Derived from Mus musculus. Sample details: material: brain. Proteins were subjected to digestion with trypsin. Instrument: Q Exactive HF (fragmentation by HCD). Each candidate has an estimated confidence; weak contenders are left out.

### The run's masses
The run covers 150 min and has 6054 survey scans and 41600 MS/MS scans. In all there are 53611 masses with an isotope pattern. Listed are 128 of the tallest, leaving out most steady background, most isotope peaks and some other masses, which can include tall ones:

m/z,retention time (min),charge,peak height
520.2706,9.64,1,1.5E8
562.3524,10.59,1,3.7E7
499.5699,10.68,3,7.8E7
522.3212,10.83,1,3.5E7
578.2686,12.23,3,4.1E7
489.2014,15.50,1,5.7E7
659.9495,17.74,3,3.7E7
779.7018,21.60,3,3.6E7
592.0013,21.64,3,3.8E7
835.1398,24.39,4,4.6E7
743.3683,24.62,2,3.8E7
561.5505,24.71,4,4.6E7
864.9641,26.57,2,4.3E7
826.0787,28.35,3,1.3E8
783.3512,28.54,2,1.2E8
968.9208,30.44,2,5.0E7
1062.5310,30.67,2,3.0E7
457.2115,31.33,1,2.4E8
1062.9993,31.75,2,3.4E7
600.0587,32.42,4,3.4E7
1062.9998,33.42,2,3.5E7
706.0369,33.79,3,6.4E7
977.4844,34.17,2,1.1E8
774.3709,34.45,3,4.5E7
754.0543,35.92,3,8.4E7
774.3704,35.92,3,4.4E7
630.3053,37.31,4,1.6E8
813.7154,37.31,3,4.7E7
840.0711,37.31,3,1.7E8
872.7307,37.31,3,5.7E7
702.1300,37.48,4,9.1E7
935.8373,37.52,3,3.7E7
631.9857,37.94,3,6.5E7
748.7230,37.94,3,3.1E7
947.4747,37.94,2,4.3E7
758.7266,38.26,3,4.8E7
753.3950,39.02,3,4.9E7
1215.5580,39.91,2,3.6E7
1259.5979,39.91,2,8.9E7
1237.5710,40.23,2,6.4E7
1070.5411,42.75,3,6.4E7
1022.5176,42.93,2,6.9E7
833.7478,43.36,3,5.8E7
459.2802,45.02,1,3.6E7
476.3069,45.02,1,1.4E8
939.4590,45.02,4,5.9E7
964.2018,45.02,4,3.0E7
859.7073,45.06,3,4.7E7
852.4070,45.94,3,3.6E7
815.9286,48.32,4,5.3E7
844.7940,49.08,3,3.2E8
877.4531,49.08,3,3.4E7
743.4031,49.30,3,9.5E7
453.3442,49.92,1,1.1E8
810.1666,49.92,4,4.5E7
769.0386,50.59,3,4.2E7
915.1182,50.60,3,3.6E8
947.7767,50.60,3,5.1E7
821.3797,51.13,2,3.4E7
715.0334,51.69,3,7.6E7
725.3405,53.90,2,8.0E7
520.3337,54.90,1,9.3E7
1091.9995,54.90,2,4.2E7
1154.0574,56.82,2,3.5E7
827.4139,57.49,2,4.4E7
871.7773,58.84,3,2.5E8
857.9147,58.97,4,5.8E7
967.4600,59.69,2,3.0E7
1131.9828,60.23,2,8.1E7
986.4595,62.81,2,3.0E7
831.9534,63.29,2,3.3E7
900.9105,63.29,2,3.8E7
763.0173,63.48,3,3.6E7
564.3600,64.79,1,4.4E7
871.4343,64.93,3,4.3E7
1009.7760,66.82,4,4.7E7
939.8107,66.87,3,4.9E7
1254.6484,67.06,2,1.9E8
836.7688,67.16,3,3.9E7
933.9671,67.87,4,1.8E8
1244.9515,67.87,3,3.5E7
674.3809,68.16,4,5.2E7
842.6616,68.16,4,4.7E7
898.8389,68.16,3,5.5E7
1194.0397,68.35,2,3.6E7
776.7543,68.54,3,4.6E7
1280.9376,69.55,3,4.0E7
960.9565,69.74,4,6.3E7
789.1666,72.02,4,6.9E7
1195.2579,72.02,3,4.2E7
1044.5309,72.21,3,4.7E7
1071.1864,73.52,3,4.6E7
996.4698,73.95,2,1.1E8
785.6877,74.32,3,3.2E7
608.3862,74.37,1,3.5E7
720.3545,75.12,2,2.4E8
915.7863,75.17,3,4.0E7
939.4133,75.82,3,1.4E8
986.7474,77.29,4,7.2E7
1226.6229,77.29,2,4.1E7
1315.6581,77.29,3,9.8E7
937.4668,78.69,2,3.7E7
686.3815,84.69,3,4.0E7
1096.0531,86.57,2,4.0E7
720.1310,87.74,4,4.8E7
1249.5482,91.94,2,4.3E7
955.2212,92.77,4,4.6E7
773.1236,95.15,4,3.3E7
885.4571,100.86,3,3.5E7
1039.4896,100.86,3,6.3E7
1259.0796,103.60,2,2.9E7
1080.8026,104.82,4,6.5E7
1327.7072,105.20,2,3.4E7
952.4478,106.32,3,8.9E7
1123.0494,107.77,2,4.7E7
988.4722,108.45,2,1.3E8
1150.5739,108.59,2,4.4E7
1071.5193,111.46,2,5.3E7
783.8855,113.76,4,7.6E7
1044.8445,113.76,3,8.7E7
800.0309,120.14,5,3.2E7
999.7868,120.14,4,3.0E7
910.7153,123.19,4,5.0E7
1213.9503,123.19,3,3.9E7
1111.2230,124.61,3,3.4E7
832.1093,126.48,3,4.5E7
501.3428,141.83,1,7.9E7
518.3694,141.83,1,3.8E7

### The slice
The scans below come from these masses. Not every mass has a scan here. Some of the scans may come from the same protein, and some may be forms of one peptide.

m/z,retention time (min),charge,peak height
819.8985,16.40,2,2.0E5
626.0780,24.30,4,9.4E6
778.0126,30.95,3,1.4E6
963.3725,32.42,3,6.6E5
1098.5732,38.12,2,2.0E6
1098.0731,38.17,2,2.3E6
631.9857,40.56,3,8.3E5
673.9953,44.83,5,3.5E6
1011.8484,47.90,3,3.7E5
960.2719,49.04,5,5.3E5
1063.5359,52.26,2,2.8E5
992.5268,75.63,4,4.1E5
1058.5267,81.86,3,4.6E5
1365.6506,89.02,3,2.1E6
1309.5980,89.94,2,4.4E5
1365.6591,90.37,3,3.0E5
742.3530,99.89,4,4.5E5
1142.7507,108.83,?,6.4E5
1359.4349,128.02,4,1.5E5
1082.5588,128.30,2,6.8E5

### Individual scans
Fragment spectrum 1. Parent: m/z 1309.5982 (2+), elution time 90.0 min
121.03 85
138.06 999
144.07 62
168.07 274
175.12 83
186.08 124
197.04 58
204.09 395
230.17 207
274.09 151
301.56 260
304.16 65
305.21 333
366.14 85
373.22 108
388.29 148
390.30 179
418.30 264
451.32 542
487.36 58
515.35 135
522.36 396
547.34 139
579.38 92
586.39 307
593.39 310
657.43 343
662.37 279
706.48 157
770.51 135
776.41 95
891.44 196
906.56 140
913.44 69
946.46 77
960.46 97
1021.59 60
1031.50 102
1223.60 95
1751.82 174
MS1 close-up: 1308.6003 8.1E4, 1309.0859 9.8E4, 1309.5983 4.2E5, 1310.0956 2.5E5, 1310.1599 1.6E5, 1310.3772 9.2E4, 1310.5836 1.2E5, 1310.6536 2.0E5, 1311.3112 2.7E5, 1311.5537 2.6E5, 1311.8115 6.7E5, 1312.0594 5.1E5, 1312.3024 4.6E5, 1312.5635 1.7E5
Proposed peptides:
1. [TMTpro]-LEDNDS[Phospho]ATS[Phospho]EADAEIAAK[TMTpro] (uncertain, 60%)
2. [TMTpro]-LEDNDS[Phospho]AT[Phospho]SEADAEIAAK[TMTpro] (outside chance, 25%)
3. [TMTpro]-LEDNDSAT[Phospho]S[Phospho]EADAEIAAK[TMTpro] (outside chance, 10%)
Same sequence; the site is what is uncertain.
Assigned peaks (first sequence): 451.32 [y1]; 522.36 [y2]; 593.39 [y3]; 706.48 [y4]; 906.56 [y6]; 1021.59 [y7]; 418.30 [b1]; 547.34 [b2]; 662.37 [b3]; 776.41 [b4]; 891.44 [b5]; 960.46 [b6-H3PO4]; 1031.50 [b7-H3PO4]; 390.30 [a1]; 305.21 [whole tag]

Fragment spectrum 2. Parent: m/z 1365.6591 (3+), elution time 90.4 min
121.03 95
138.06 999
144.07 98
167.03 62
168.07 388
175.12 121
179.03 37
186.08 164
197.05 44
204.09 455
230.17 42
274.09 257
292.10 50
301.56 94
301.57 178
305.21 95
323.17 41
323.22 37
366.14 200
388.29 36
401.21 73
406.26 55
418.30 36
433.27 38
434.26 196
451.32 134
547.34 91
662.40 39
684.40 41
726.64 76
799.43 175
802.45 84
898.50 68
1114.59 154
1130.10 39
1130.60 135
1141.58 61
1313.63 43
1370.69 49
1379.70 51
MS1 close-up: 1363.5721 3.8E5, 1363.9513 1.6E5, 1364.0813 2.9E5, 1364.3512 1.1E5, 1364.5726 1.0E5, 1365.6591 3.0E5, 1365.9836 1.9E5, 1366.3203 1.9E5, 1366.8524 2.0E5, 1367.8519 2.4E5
Proposed peptides:
1. [TMTpro]-EIHDVAGDGDSLGS[Phospho]PGPTRS[Phospho]PSLGNVPNTPASTISAR selected as M+1 (uncertain, 45%)
2. [TMTpro]-EIHDVAGDGDSLGS[Phospho]PGPTRSPS[Phospho]LGNVPNTPASTISAR selected as M+1 (outside chance, 10%)
3. [TMTpro]-EIHDVAGDGDS[Phospho]LGSPGPTRS[Phospho]PSLGNVPNTPASTISAR selected as M+1 (outside chance, 10%)
4. [TMTpro]-EIHDVAGDGDSLGS[Phospho]PGPT[Phospho]RSPSLGNVPNTPASTISAR selected as M+1 (outside chance, 5%)
Same sequence; the site is what is uncertain.
Assigned peaks (first sequence): 175.12 [y1]; 802.45 [y8]; 1114.59 [y11]; 434.26 [b1]; 547.34 [b2]; 684.40 [b3]; 799.43 [b4]; 898.50 [b5]; 1141.58 [b8]; 1313.63 [b10]; 1130.10 [y23-H3PO4²⁺]; 406.26 [a1]; 305.21 [whole tag]; 1130.60 [y23-H3PO4²⁺ iso1]

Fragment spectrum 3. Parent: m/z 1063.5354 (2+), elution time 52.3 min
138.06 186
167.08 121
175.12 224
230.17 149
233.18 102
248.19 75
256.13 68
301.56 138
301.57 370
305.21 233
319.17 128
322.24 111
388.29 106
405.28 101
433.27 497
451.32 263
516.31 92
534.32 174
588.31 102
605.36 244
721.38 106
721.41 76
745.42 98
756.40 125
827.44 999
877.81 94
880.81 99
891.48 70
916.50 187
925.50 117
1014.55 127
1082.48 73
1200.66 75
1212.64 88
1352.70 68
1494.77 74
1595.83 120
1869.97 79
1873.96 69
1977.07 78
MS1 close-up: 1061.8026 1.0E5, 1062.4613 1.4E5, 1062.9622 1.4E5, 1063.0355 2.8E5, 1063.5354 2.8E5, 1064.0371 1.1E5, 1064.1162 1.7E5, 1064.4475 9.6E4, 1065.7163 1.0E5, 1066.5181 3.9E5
Proposed peptides:
1. [TMTpro]-QTAAS[Phospho]AGLVDAPAPSAASR selected as M+1 (probable, 90%)
Assigned peaks: 175.12 [y1]; 588.31 [y6]; 756.40 [y8]; 827.44 [y9]; 433.27 [b1]; 534.32 [b2]; 605.36 [b3]; 516.31 [b2-H2O]; 745.42 [b5-H3PO4]; 1200.66 [b10-H3PO4]; 405.28 [a1]; 256.13 [int. APS]; 305.21 [whole tag]

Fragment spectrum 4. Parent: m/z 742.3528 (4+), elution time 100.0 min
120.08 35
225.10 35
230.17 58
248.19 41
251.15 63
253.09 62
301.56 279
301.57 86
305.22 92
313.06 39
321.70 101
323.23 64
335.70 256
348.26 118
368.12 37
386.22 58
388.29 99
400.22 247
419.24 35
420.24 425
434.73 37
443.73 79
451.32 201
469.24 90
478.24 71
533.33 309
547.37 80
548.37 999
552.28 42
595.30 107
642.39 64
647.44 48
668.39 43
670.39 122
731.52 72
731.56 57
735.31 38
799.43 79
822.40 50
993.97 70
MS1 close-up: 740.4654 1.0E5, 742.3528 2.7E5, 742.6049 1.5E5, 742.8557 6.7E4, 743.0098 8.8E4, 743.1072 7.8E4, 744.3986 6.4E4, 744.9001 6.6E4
Proposed peptides:
1. [TMTpro]-DLHESS[Phospho]FSLSGS[Phospho]QIDDHVPK[TMTpro] (outside chance, 25%)
2. [TMTpro]-DLHESS[Phospho]FSLS[Phospho]GSQIDDHVPK[TMTpro] (outside chance, 25%)
3. [TMTpro]-DLHES[Phospho]SFSLSGS[Phospho]QIDDHVPK[TMTpro] (outside chance, 20%)
4. [TMTpro]-DLHES[Phospho]SFSLS[Phospho]GSQIDDHVPK[TMTpro] (outside chance, 20%)
Same sequence; the site is what is uncertain.
Assigned peaks (first sequence): 451.32 [y1]; 548.37 [y2]; 647.44 [y3]; 419.24 [y8³⁺]; 420.24 [b1]; 533.33 [b2]; 670.39 [b3]; 335.70 [b3²⁺]; 799.43 [b4]; 400.22 [b4²⁺]; 443.73 [b5²⁺]; 434.73 [b5-H2O²⁺]; 478.24 [b6-H3PO4²⁺]; 595.30 [b8-H3PO4²⁺]; 642.39 [a3]; 225.10 [int. DH-CO]; 251.15 [int. LH]; 253.09 [int. DH]; 368.12 [int. DDH]; 120.08 [immonium F]; 305.22 [whole tag]

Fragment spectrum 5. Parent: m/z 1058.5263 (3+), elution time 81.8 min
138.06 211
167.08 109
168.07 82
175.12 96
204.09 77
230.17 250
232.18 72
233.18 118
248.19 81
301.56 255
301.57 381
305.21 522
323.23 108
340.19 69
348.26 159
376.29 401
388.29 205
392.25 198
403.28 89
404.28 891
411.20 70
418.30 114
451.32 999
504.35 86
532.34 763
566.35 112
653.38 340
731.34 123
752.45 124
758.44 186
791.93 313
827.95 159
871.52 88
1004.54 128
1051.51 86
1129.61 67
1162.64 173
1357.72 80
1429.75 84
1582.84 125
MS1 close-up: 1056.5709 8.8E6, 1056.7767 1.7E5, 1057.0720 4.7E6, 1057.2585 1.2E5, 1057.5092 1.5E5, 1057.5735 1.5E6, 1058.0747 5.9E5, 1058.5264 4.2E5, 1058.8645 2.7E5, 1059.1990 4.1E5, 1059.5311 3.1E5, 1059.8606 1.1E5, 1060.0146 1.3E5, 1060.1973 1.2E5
Proposed peptides:
1. [TMTpro]-VQPEIEELDRS[Phospho]PSM[Oxidation]PGQQVSDK[TMTpro] (secure, 98%)
Assigned peaks: 451.32 [y1]; 566.35 [y2]; 653.38 [y3]; 752.45 [y4]; 1162.64 [y8]; 404.28 [b1]; 532.34 [b2]; 758.44 [b4]; 871.52 [b5]; 1129.61 [b7]; 1357.72 [b9]; 1429.75 [y11-CH4SO]; 1582.84 [b11-H3PO4]; 791.93 [b11-H3PO4²⁺]; 376.29 [a1]; 504.35 [a2]; 340.19 [int. PEI]; 411.20 [int. PGQQ]; 305.21 [whole tag]

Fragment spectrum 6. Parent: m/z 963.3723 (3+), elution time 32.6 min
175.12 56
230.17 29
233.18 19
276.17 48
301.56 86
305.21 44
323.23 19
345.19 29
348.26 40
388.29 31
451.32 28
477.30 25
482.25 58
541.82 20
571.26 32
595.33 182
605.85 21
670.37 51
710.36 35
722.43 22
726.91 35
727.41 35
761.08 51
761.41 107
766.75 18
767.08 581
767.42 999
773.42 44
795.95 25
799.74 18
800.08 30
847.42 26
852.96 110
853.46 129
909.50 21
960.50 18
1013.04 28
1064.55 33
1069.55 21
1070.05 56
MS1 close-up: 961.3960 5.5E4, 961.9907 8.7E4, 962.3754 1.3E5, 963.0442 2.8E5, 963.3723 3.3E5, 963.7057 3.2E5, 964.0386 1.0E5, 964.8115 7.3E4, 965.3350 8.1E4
Proposed peptides: no reliable match

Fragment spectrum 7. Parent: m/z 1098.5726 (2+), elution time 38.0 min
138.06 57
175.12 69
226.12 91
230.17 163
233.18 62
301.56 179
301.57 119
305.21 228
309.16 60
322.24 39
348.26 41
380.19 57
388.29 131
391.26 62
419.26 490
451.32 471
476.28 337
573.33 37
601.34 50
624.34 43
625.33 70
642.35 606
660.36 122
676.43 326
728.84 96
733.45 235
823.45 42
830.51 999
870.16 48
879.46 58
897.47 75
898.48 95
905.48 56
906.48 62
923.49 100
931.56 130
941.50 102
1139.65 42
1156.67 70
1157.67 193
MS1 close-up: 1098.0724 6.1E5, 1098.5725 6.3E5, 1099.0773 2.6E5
Proposed peptides:
1. [TMTpro]-NGPSPTT[Phospho]PQTPGPQK[TMTpro] selected as M+1 (uncertain, 60%)
2. [TMTpro]-NGPSPT[Phospho]TPQTPGPQK[TMTpro] selected as M+1 (outside chance, 30%)
3. [TMTpro]-NGPS[Phospho]PTTPQTPGPQK[TMTpro] selected as M+1 (outside chance, 10%)
Same sequence; the site is what is uncertain.
Assigned peaks (first sequence): 451.32 [y1]; 676.43 [y3]; 733.45 [y4]; 830.51 [y5]; 931.56 [y6]; 1156.67 [y8]; 419.26 [b1]; 476.28 [b2]; 573.33 [b3]; 660.36 [b4]; 642.35 [b4-H2O]; 941.50 [b7-H3PO4]; 391.26 [a1]; 226.12 [int. PQ]; 380.19 [int. PGPQ]; 305.21 [whole tag]; 1157.67 [y8 iso1]

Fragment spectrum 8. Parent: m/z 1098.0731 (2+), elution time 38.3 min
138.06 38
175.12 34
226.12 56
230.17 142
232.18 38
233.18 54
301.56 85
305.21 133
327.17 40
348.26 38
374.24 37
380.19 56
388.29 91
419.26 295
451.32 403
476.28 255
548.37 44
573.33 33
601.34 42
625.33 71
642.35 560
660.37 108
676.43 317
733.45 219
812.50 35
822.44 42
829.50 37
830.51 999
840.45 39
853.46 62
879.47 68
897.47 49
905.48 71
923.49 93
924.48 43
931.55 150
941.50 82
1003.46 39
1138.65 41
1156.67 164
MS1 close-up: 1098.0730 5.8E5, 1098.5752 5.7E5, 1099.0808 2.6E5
Proposed peptides:
1. [TMTpro]-NGPSPTT[Phospho]PQTPGPQK[TMTpro] (favoured, 70%)
2. [TMTpro]-NGPSPT[Phospho]TPQTPGPQK[TMTpro] (outside chance, 20%)
3. [TMTpro]-NGPS[Phospho]PTTPQTPGPQK[TMTpro] (outside chance, 10%)
Same sequence; the site is what is uncertain.
Assigned peaks (first sequence): 451.32 [y1]; 676.43 [y3]; 733.45 [y4]; 830.51 [y5]; 931.55 [y6]; 1156.67 [y8]; 419.26 [b1]; 476.28 [b2]; 573.33 [b3]; 660.37 [b4]; 1138.65 [y8-H2O]; 642.35 [b4-H2O]; 840.45 [b6-H2O]; 941.50 [b7-H3PO4]; 226.12 [int. PQ]; 327.17 [int. PQT]; 380.19 [int. PGPQ]; 305.21 [whole tag]

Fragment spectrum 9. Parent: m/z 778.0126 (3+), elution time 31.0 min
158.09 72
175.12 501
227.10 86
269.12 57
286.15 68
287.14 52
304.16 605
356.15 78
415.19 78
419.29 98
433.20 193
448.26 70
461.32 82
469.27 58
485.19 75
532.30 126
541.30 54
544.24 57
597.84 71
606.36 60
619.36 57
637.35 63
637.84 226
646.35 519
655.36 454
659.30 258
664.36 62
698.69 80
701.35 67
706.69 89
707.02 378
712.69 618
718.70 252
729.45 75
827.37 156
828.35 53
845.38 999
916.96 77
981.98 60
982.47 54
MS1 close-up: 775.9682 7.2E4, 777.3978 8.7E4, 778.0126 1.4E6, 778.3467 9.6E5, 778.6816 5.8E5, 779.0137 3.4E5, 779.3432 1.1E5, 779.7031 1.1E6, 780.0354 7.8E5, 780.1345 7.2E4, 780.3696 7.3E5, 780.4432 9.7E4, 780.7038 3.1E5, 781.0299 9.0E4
Proposed peptides:
1. [TMTpro]-RGHGS[Phospho]RGS[Phospho]LDWPEEER (probable, 90%)
Assigned peaks: 175.12 [y1]; 304.16 [y2]; 433.20 [y3]; 659.30 [y5]; 845.38 [y6]; 461.32 [b1]; 158.09 [y1-NH3]; 286.15 [y2-H2O]; 287.14 [y2-NH3]; 415.19 [y3-H2O]; 544.24 [y4-H2O]; 827.37 [y6-H2O]; 828.35 [y6-NH3]; 469.27 [b6-H3PO4²⁺]; 227.10 [int. PE]; 356.15 [int. PEE]; 485.19 [int. PEEE]

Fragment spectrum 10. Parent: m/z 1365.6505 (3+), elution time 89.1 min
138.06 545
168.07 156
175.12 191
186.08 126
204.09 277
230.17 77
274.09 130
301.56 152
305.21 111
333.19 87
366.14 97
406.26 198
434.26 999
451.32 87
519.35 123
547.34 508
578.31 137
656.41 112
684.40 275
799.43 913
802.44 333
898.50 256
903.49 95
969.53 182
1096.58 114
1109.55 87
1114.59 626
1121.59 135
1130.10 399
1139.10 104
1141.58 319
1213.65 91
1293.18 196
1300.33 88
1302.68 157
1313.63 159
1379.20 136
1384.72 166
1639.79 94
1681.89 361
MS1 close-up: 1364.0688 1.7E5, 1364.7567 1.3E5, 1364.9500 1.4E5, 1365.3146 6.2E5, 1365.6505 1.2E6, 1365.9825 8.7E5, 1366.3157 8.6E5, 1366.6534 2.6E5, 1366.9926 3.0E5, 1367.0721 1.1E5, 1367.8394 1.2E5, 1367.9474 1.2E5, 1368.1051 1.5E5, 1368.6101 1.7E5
Proposed peptides:
1. [TMTpro]-EIHDVAGDGDSLGS[Phospho]PGPTRS[Phospho]PSLGNVPNTPASTISAR selected as M+1 (favoured, 75%)
2. [TMTpro]-EIHDVAGDGDS[Phospho]LGSPGPTRS[Phospho]PSLGNVPNTPASTISAR selected as M+1 (outside chance, 5%)
Same sequence; the site is what is uncertain.
Assigned peaks (first sequence): 175.12 [y1]; 333.19 [y3]; 802.44 [y8]; 903.49 [y9]; 1114.59 [y11]; 1213.65 [y12]; 1384.72 [y14]; 1681.89 [y17]; 434.26 [b1]; 547.34 [b2]; 684.40 [b3]; 799.43 [b4]; 898.50 [b5]; 969.53 [b6]; 1141.58 [b8]; 1313.63 [b10]; 1096.58 [y11-H2O]; 1130.10 [y23-H3PO4²⁺]; 1639.79 [b14-H3PO4]; 406.26 [a1]; 519.35 [a2]; 656.41 [a3]; 305.21 [whole tag]

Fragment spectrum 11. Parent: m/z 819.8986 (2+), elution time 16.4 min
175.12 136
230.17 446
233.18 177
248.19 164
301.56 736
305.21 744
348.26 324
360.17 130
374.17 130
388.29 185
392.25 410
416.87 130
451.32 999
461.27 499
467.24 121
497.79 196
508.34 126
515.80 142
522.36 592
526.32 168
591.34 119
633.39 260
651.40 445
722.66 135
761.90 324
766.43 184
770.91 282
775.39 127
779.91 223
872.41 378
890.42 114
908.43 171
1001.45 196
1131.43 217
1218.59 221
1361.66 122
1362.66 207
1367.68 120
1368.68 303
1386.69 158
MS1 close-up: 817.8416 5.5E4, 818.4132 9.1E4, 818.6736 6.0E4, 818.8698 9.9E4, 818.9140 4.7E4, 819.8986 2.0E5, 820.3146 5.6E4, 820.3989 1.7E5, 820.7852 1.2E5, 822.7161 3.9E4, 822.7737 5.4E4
Proposed peptides:
1. [TMTpro]-SS[Phospho]ANEDEAK[TMTpro] (probable, 95%)
Assigned peaks: 451.32 [y1]; 522.36 [y2]; 651.40 [y3]; 766.43 [y4]; 392.25 [b1]; 633.39 [y3-H2O]; 461.27 [b2-H3PO4]; 775.39 [b5-H3PO4]; 890.42 [b6-H3PO4]; 770.91 [p-H3PO4²⁺]; 305.21 [whole tag]

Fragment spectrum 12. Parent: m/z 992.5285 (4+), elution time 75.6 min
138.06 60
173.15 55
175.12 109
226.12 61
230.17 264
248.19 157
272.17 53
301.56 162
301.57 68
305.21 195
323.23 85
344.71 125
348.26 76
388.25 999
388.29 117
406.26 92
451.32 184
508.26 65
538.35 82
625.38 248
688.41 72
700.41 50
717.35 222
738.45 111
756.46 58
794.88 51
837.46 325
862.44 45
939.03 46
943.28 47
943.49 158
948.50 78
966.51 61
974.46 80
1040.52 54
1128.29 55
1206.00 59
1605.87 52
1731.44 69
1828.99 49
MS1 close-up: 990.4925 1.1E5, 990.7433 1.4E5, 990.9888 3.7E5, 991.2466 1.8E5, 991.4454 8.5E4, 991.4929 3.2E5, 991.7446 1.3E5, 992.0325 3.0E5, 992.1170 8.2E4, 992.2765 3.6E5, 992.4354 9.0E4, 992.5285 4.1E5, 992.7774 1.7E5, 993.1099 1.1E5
Proposed peptides:
1. [TMTpro]-T[Phospho]PALS[Phospho]PQRPLTTQQPQSGTLK[TMTpro]EPDSSK[TMTpro] selected as M+2 (outside chance, 30%)
2. [TMTpro]-TPALS[Phospho]PQRPLTT[Phospho]QQPQSGTLK[TMTpro]EPDSSK[TMTpro] selected as M+2 (outside chance, 20%)
3. [TMTpro]-TPALS[Phospho]PQRPLT[Phospho]TQQPQSGTLK[TMTpro]EPDSSK[TMTpro] selected as M+2 (outside chance, 20%)
Same sequence; the site is what is uncertain.
Assigned peaks (first sequence): 451.32 [y1]; 538.35 [y2]; 625.38 [y3]; 837.46 [y5]; 966.51 [y6]; 756.46 [y8²⁺]; 948.50 [y6-H2O]; 943.49 [b14-H3PO4²⁺]; 305.21 [whole tag]

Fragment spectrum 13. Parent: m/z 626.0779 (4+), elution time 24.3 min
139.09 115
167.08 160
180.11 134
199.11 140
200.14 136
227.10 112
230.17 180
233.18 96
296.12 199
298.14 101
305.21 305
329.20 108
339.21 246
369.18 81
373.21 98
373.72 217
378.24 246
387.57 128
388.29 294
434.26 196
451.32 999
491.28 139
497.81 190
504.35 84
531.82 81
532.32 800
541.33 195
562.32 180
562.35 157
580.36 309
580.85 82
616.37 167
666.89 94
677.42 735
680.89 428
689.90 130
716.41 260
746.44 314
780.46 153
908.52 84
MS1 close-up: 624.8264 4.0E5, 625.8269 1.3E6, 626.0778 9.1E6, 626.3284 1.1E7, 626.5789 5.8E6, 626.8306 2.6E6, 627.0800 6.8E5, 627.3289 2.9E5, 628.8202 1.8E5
Proposed peptides: not identified

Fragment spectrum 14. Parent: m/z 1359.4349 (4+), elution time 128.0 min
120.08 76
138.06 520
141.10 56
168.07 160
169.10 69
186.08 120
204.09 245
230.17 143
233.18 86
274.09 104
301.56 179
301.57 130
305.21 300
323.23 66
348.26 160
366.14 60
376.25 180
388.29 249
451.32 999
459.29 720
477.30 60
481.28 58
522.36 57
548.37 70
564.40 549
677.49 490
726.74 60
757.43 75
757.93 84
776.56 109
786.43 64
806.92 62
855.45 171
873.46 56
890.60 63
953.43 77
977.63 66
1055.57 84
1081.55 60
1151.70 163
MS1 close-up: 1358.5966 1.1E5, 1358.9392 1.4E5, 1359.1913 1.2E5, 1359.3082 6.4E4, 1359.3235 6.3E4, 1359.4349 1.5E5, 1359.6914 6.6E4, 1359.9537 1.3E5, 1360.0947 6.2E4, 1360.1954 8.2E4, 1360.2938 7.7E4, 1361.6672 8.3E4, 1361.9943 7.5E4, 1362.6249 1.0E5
Proposed peptides: unknown

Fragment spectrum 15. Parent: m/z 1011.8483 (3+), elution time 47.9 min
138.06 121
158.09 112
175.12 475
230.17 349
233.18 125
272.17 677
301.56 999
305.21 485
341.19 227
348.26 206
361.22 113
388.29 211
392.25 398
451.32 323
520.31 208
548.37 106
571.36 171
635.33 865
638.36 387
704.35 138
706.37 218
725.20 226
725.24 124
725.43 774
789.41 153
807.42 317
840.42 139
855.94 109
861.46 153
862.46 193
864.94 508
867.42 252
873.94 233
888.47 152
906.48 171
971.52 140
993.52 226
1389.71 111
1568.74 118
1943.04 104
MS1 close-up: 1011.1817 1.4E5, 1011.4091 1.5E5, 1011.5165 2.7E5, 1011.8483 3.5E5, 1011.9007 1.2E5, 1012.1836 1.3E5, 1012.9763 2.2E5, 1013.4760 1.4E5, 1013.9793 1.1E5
Proposed peptides:
1. [TMTpro]-SQDATVSPGSEQSEK[TMTpro]S[Phospho]PGPIVSR selected as M+2 (favoured, 75%)
2. [TMTpro]-SQDATVSPGSEQS[Phospho]EK[TMTpro]SPGPIVSR selected as M+2 (outside chance, 15%)
3. [TMTpro]-SQDATVSPGS[Phospho]EQSEK[TMTpro]SPGPIVSR selected as M+2 (outside chance, 10%)
Same sequence; the site is what is uncertain.
Assigned peaks (first sequence): 175.12 [y1]; 361.22 [y3]; 571.36 [y5]; 725.43 [y7]; 392.25 [b1]; 520.31 [b2]; 635.33 [b3]; 706.37 [b4]; 807.42 [b5]; 906.48 [b6]; 993.52 [b7]; 158.09 [y1-NH3]; 789.41 [b5-H2O]; 888.47 [b6-H2O]; 305.21 [whole tag]

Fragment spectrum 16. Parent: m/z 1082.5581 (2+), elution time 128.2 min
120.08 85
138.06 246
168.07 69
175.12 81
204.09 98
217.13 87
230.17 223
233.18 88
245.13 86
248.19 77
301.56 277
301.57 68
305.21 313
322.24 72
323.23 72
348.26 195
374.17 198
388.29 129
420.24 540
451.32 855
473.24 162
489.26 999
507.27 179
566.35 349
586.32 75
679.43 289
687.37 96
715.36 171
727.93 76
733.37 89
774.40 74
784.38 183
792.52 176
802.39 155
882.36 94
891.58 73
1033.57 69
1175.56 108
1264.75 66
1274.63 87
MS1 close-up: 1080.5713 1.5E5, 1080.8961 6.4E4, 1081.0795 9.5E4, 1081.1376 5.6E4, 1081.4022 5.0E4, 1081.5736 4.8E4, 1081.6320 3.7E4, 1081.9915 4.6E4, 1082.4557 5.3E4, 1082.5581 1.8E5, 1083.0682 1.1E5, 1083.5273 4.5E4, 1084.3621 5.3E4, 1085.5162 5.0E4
Proposed peptides:
1. [TMTpro]-DSPES[Phospho]PFEVIIDK[TMTpro] (favoured, 80%)
2. [TMTpro]-DS[Phospho]PESPFEVIIDK[TMTpro] (outside chance, 20%)
Same sequence; the site is what is uncertain.
Assigned peaks (first sequence): 451.32 [y1]; 566.35 [y2]; 679.43 [y3]; 792.52 [y4]; 891.58 [y5]; 1264.75 [y8]; 420.24 [b1]; 507.27 [b2]; 733.37 [b4]; 489.26 [b2-H2O]; 586.32 [b3-H2O]; 715.36 [b4-H2O]; 802.39 [b5-H3PO4]; 882.36 [b5-H2O]; 1175.56 [b8-H3PO4]; 1274.63 [b9-H3PO4]; 1033.57 [p-H3PO4²⁺]; 217.13 [int. PF-CO]; 245.13 [int. PF]; 374.17 [int. PFE]; 473.24 [int. PFEV]; 120.08 [immonium F]; 305.21 [whole tag]

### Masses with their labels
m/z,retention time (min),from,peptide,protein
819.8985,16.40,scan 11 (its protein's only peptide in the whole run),[TMTpro]-SS[Phospho]ANEDEAK[TMTpro],Syn2 (rests on one peptide)
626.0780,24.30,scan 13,unknown,-
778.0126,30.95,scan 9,[TMTpro]-RGHGS[Phospho]RGS[Phospho]LDWPEEER,Cep170b
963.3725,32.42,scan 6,unknown,-
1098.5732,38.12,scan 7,[TMTpro]-NGPSPTT[Phospho]PQTPGPQK[TMTpro] selected as M+1 (site uncertain),Cep170b
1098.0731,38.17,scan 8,[TMTpro]-NGPSPTT[Phospho]PQTPGPQK[TMTpro] (site uncertain),Cep170b
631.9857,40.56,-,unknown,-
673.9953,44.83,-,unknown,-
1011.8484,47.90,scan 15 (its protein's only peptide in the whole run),[TMTpro]-SQDATVSPGSEQSEK[TMTpro]S[Phospho]PGPIVSR selected as M+2 (site uncertain),Zc3hc1 (rests on one peptide)
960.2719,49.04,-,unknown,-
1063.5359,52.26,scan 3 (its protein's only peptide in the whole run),[TMTpro]-QTAAS[Phospho]AGLVDAPAPSAASR selected as M+1,Syn2 (rests on one peptide)
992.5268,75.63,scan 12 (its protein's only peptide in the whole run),[TMTpro]-T[Phospho]PALS[Phospho]PQRPLTTQQPQSGTLK[TMTpro]EPDSSK[TMTpro] selected as M+2 (only a guess),"Syn2, if the peptide is right (rests on one peptide)"
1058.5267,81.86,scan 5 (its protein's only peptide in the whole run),[TMTpro]-VQPEIEELDRS[Phospho]PSM[Oxidation]PGQQVSDK[TMTpro],Syt5 (rests on one peptide)
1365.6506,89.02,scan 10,[TMTpro]-EIHDVAGDGDSLGS[Phospho]PGPTRS[Phospho]PSLGNVPNTPASTISAR selected as M+1 (uncertain),"Cep170b, if the peptide is right"
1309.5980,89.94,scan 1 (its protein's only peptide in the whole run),[TMTpro]-LEDNDS[Phospho]ATS[Phospho]EADAEIAAK[TMTpro] (site uncertain),Cep41 (rests on one peptide)
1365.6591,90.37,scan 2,[TMTpro]-EIHDVAGDGDSLGS[Phospho]PGPTRS[Phospho]PSLGNVPNTPASTISAR selected as M+1 (only a guess),"Cep170b, if the peptide is right"
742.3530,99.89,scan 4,[TMTpro]-DLHESS[Phospho]FSLSGS[Phospho]QIDDHVPK[TMTpro] (site uncertain),Dpysl5
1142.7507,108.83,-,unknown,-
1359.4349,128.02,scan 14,unknown,-
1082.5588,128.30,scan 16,[TMTpro]-DSPES[Phospho]PFEVIIDK[TMTpro] (site uncertain),Rtn3

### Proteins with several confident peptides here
- Scans 3 and 11: 2 peptides of Synapsin-2 (Syn2, Q64332). These scans cover residues 94-112 and 561-569 of its 586 residues. Scan 12 may belong here too.
- Scans 7, 8 and 9: 2 peptides of Centrosomal protein of 170 kDa protein B (Cep170b, Q80U49). These scans cover residues 962-976 and 1025-1040 of its 1574 residues. Scans 2 and 10 may belong here too.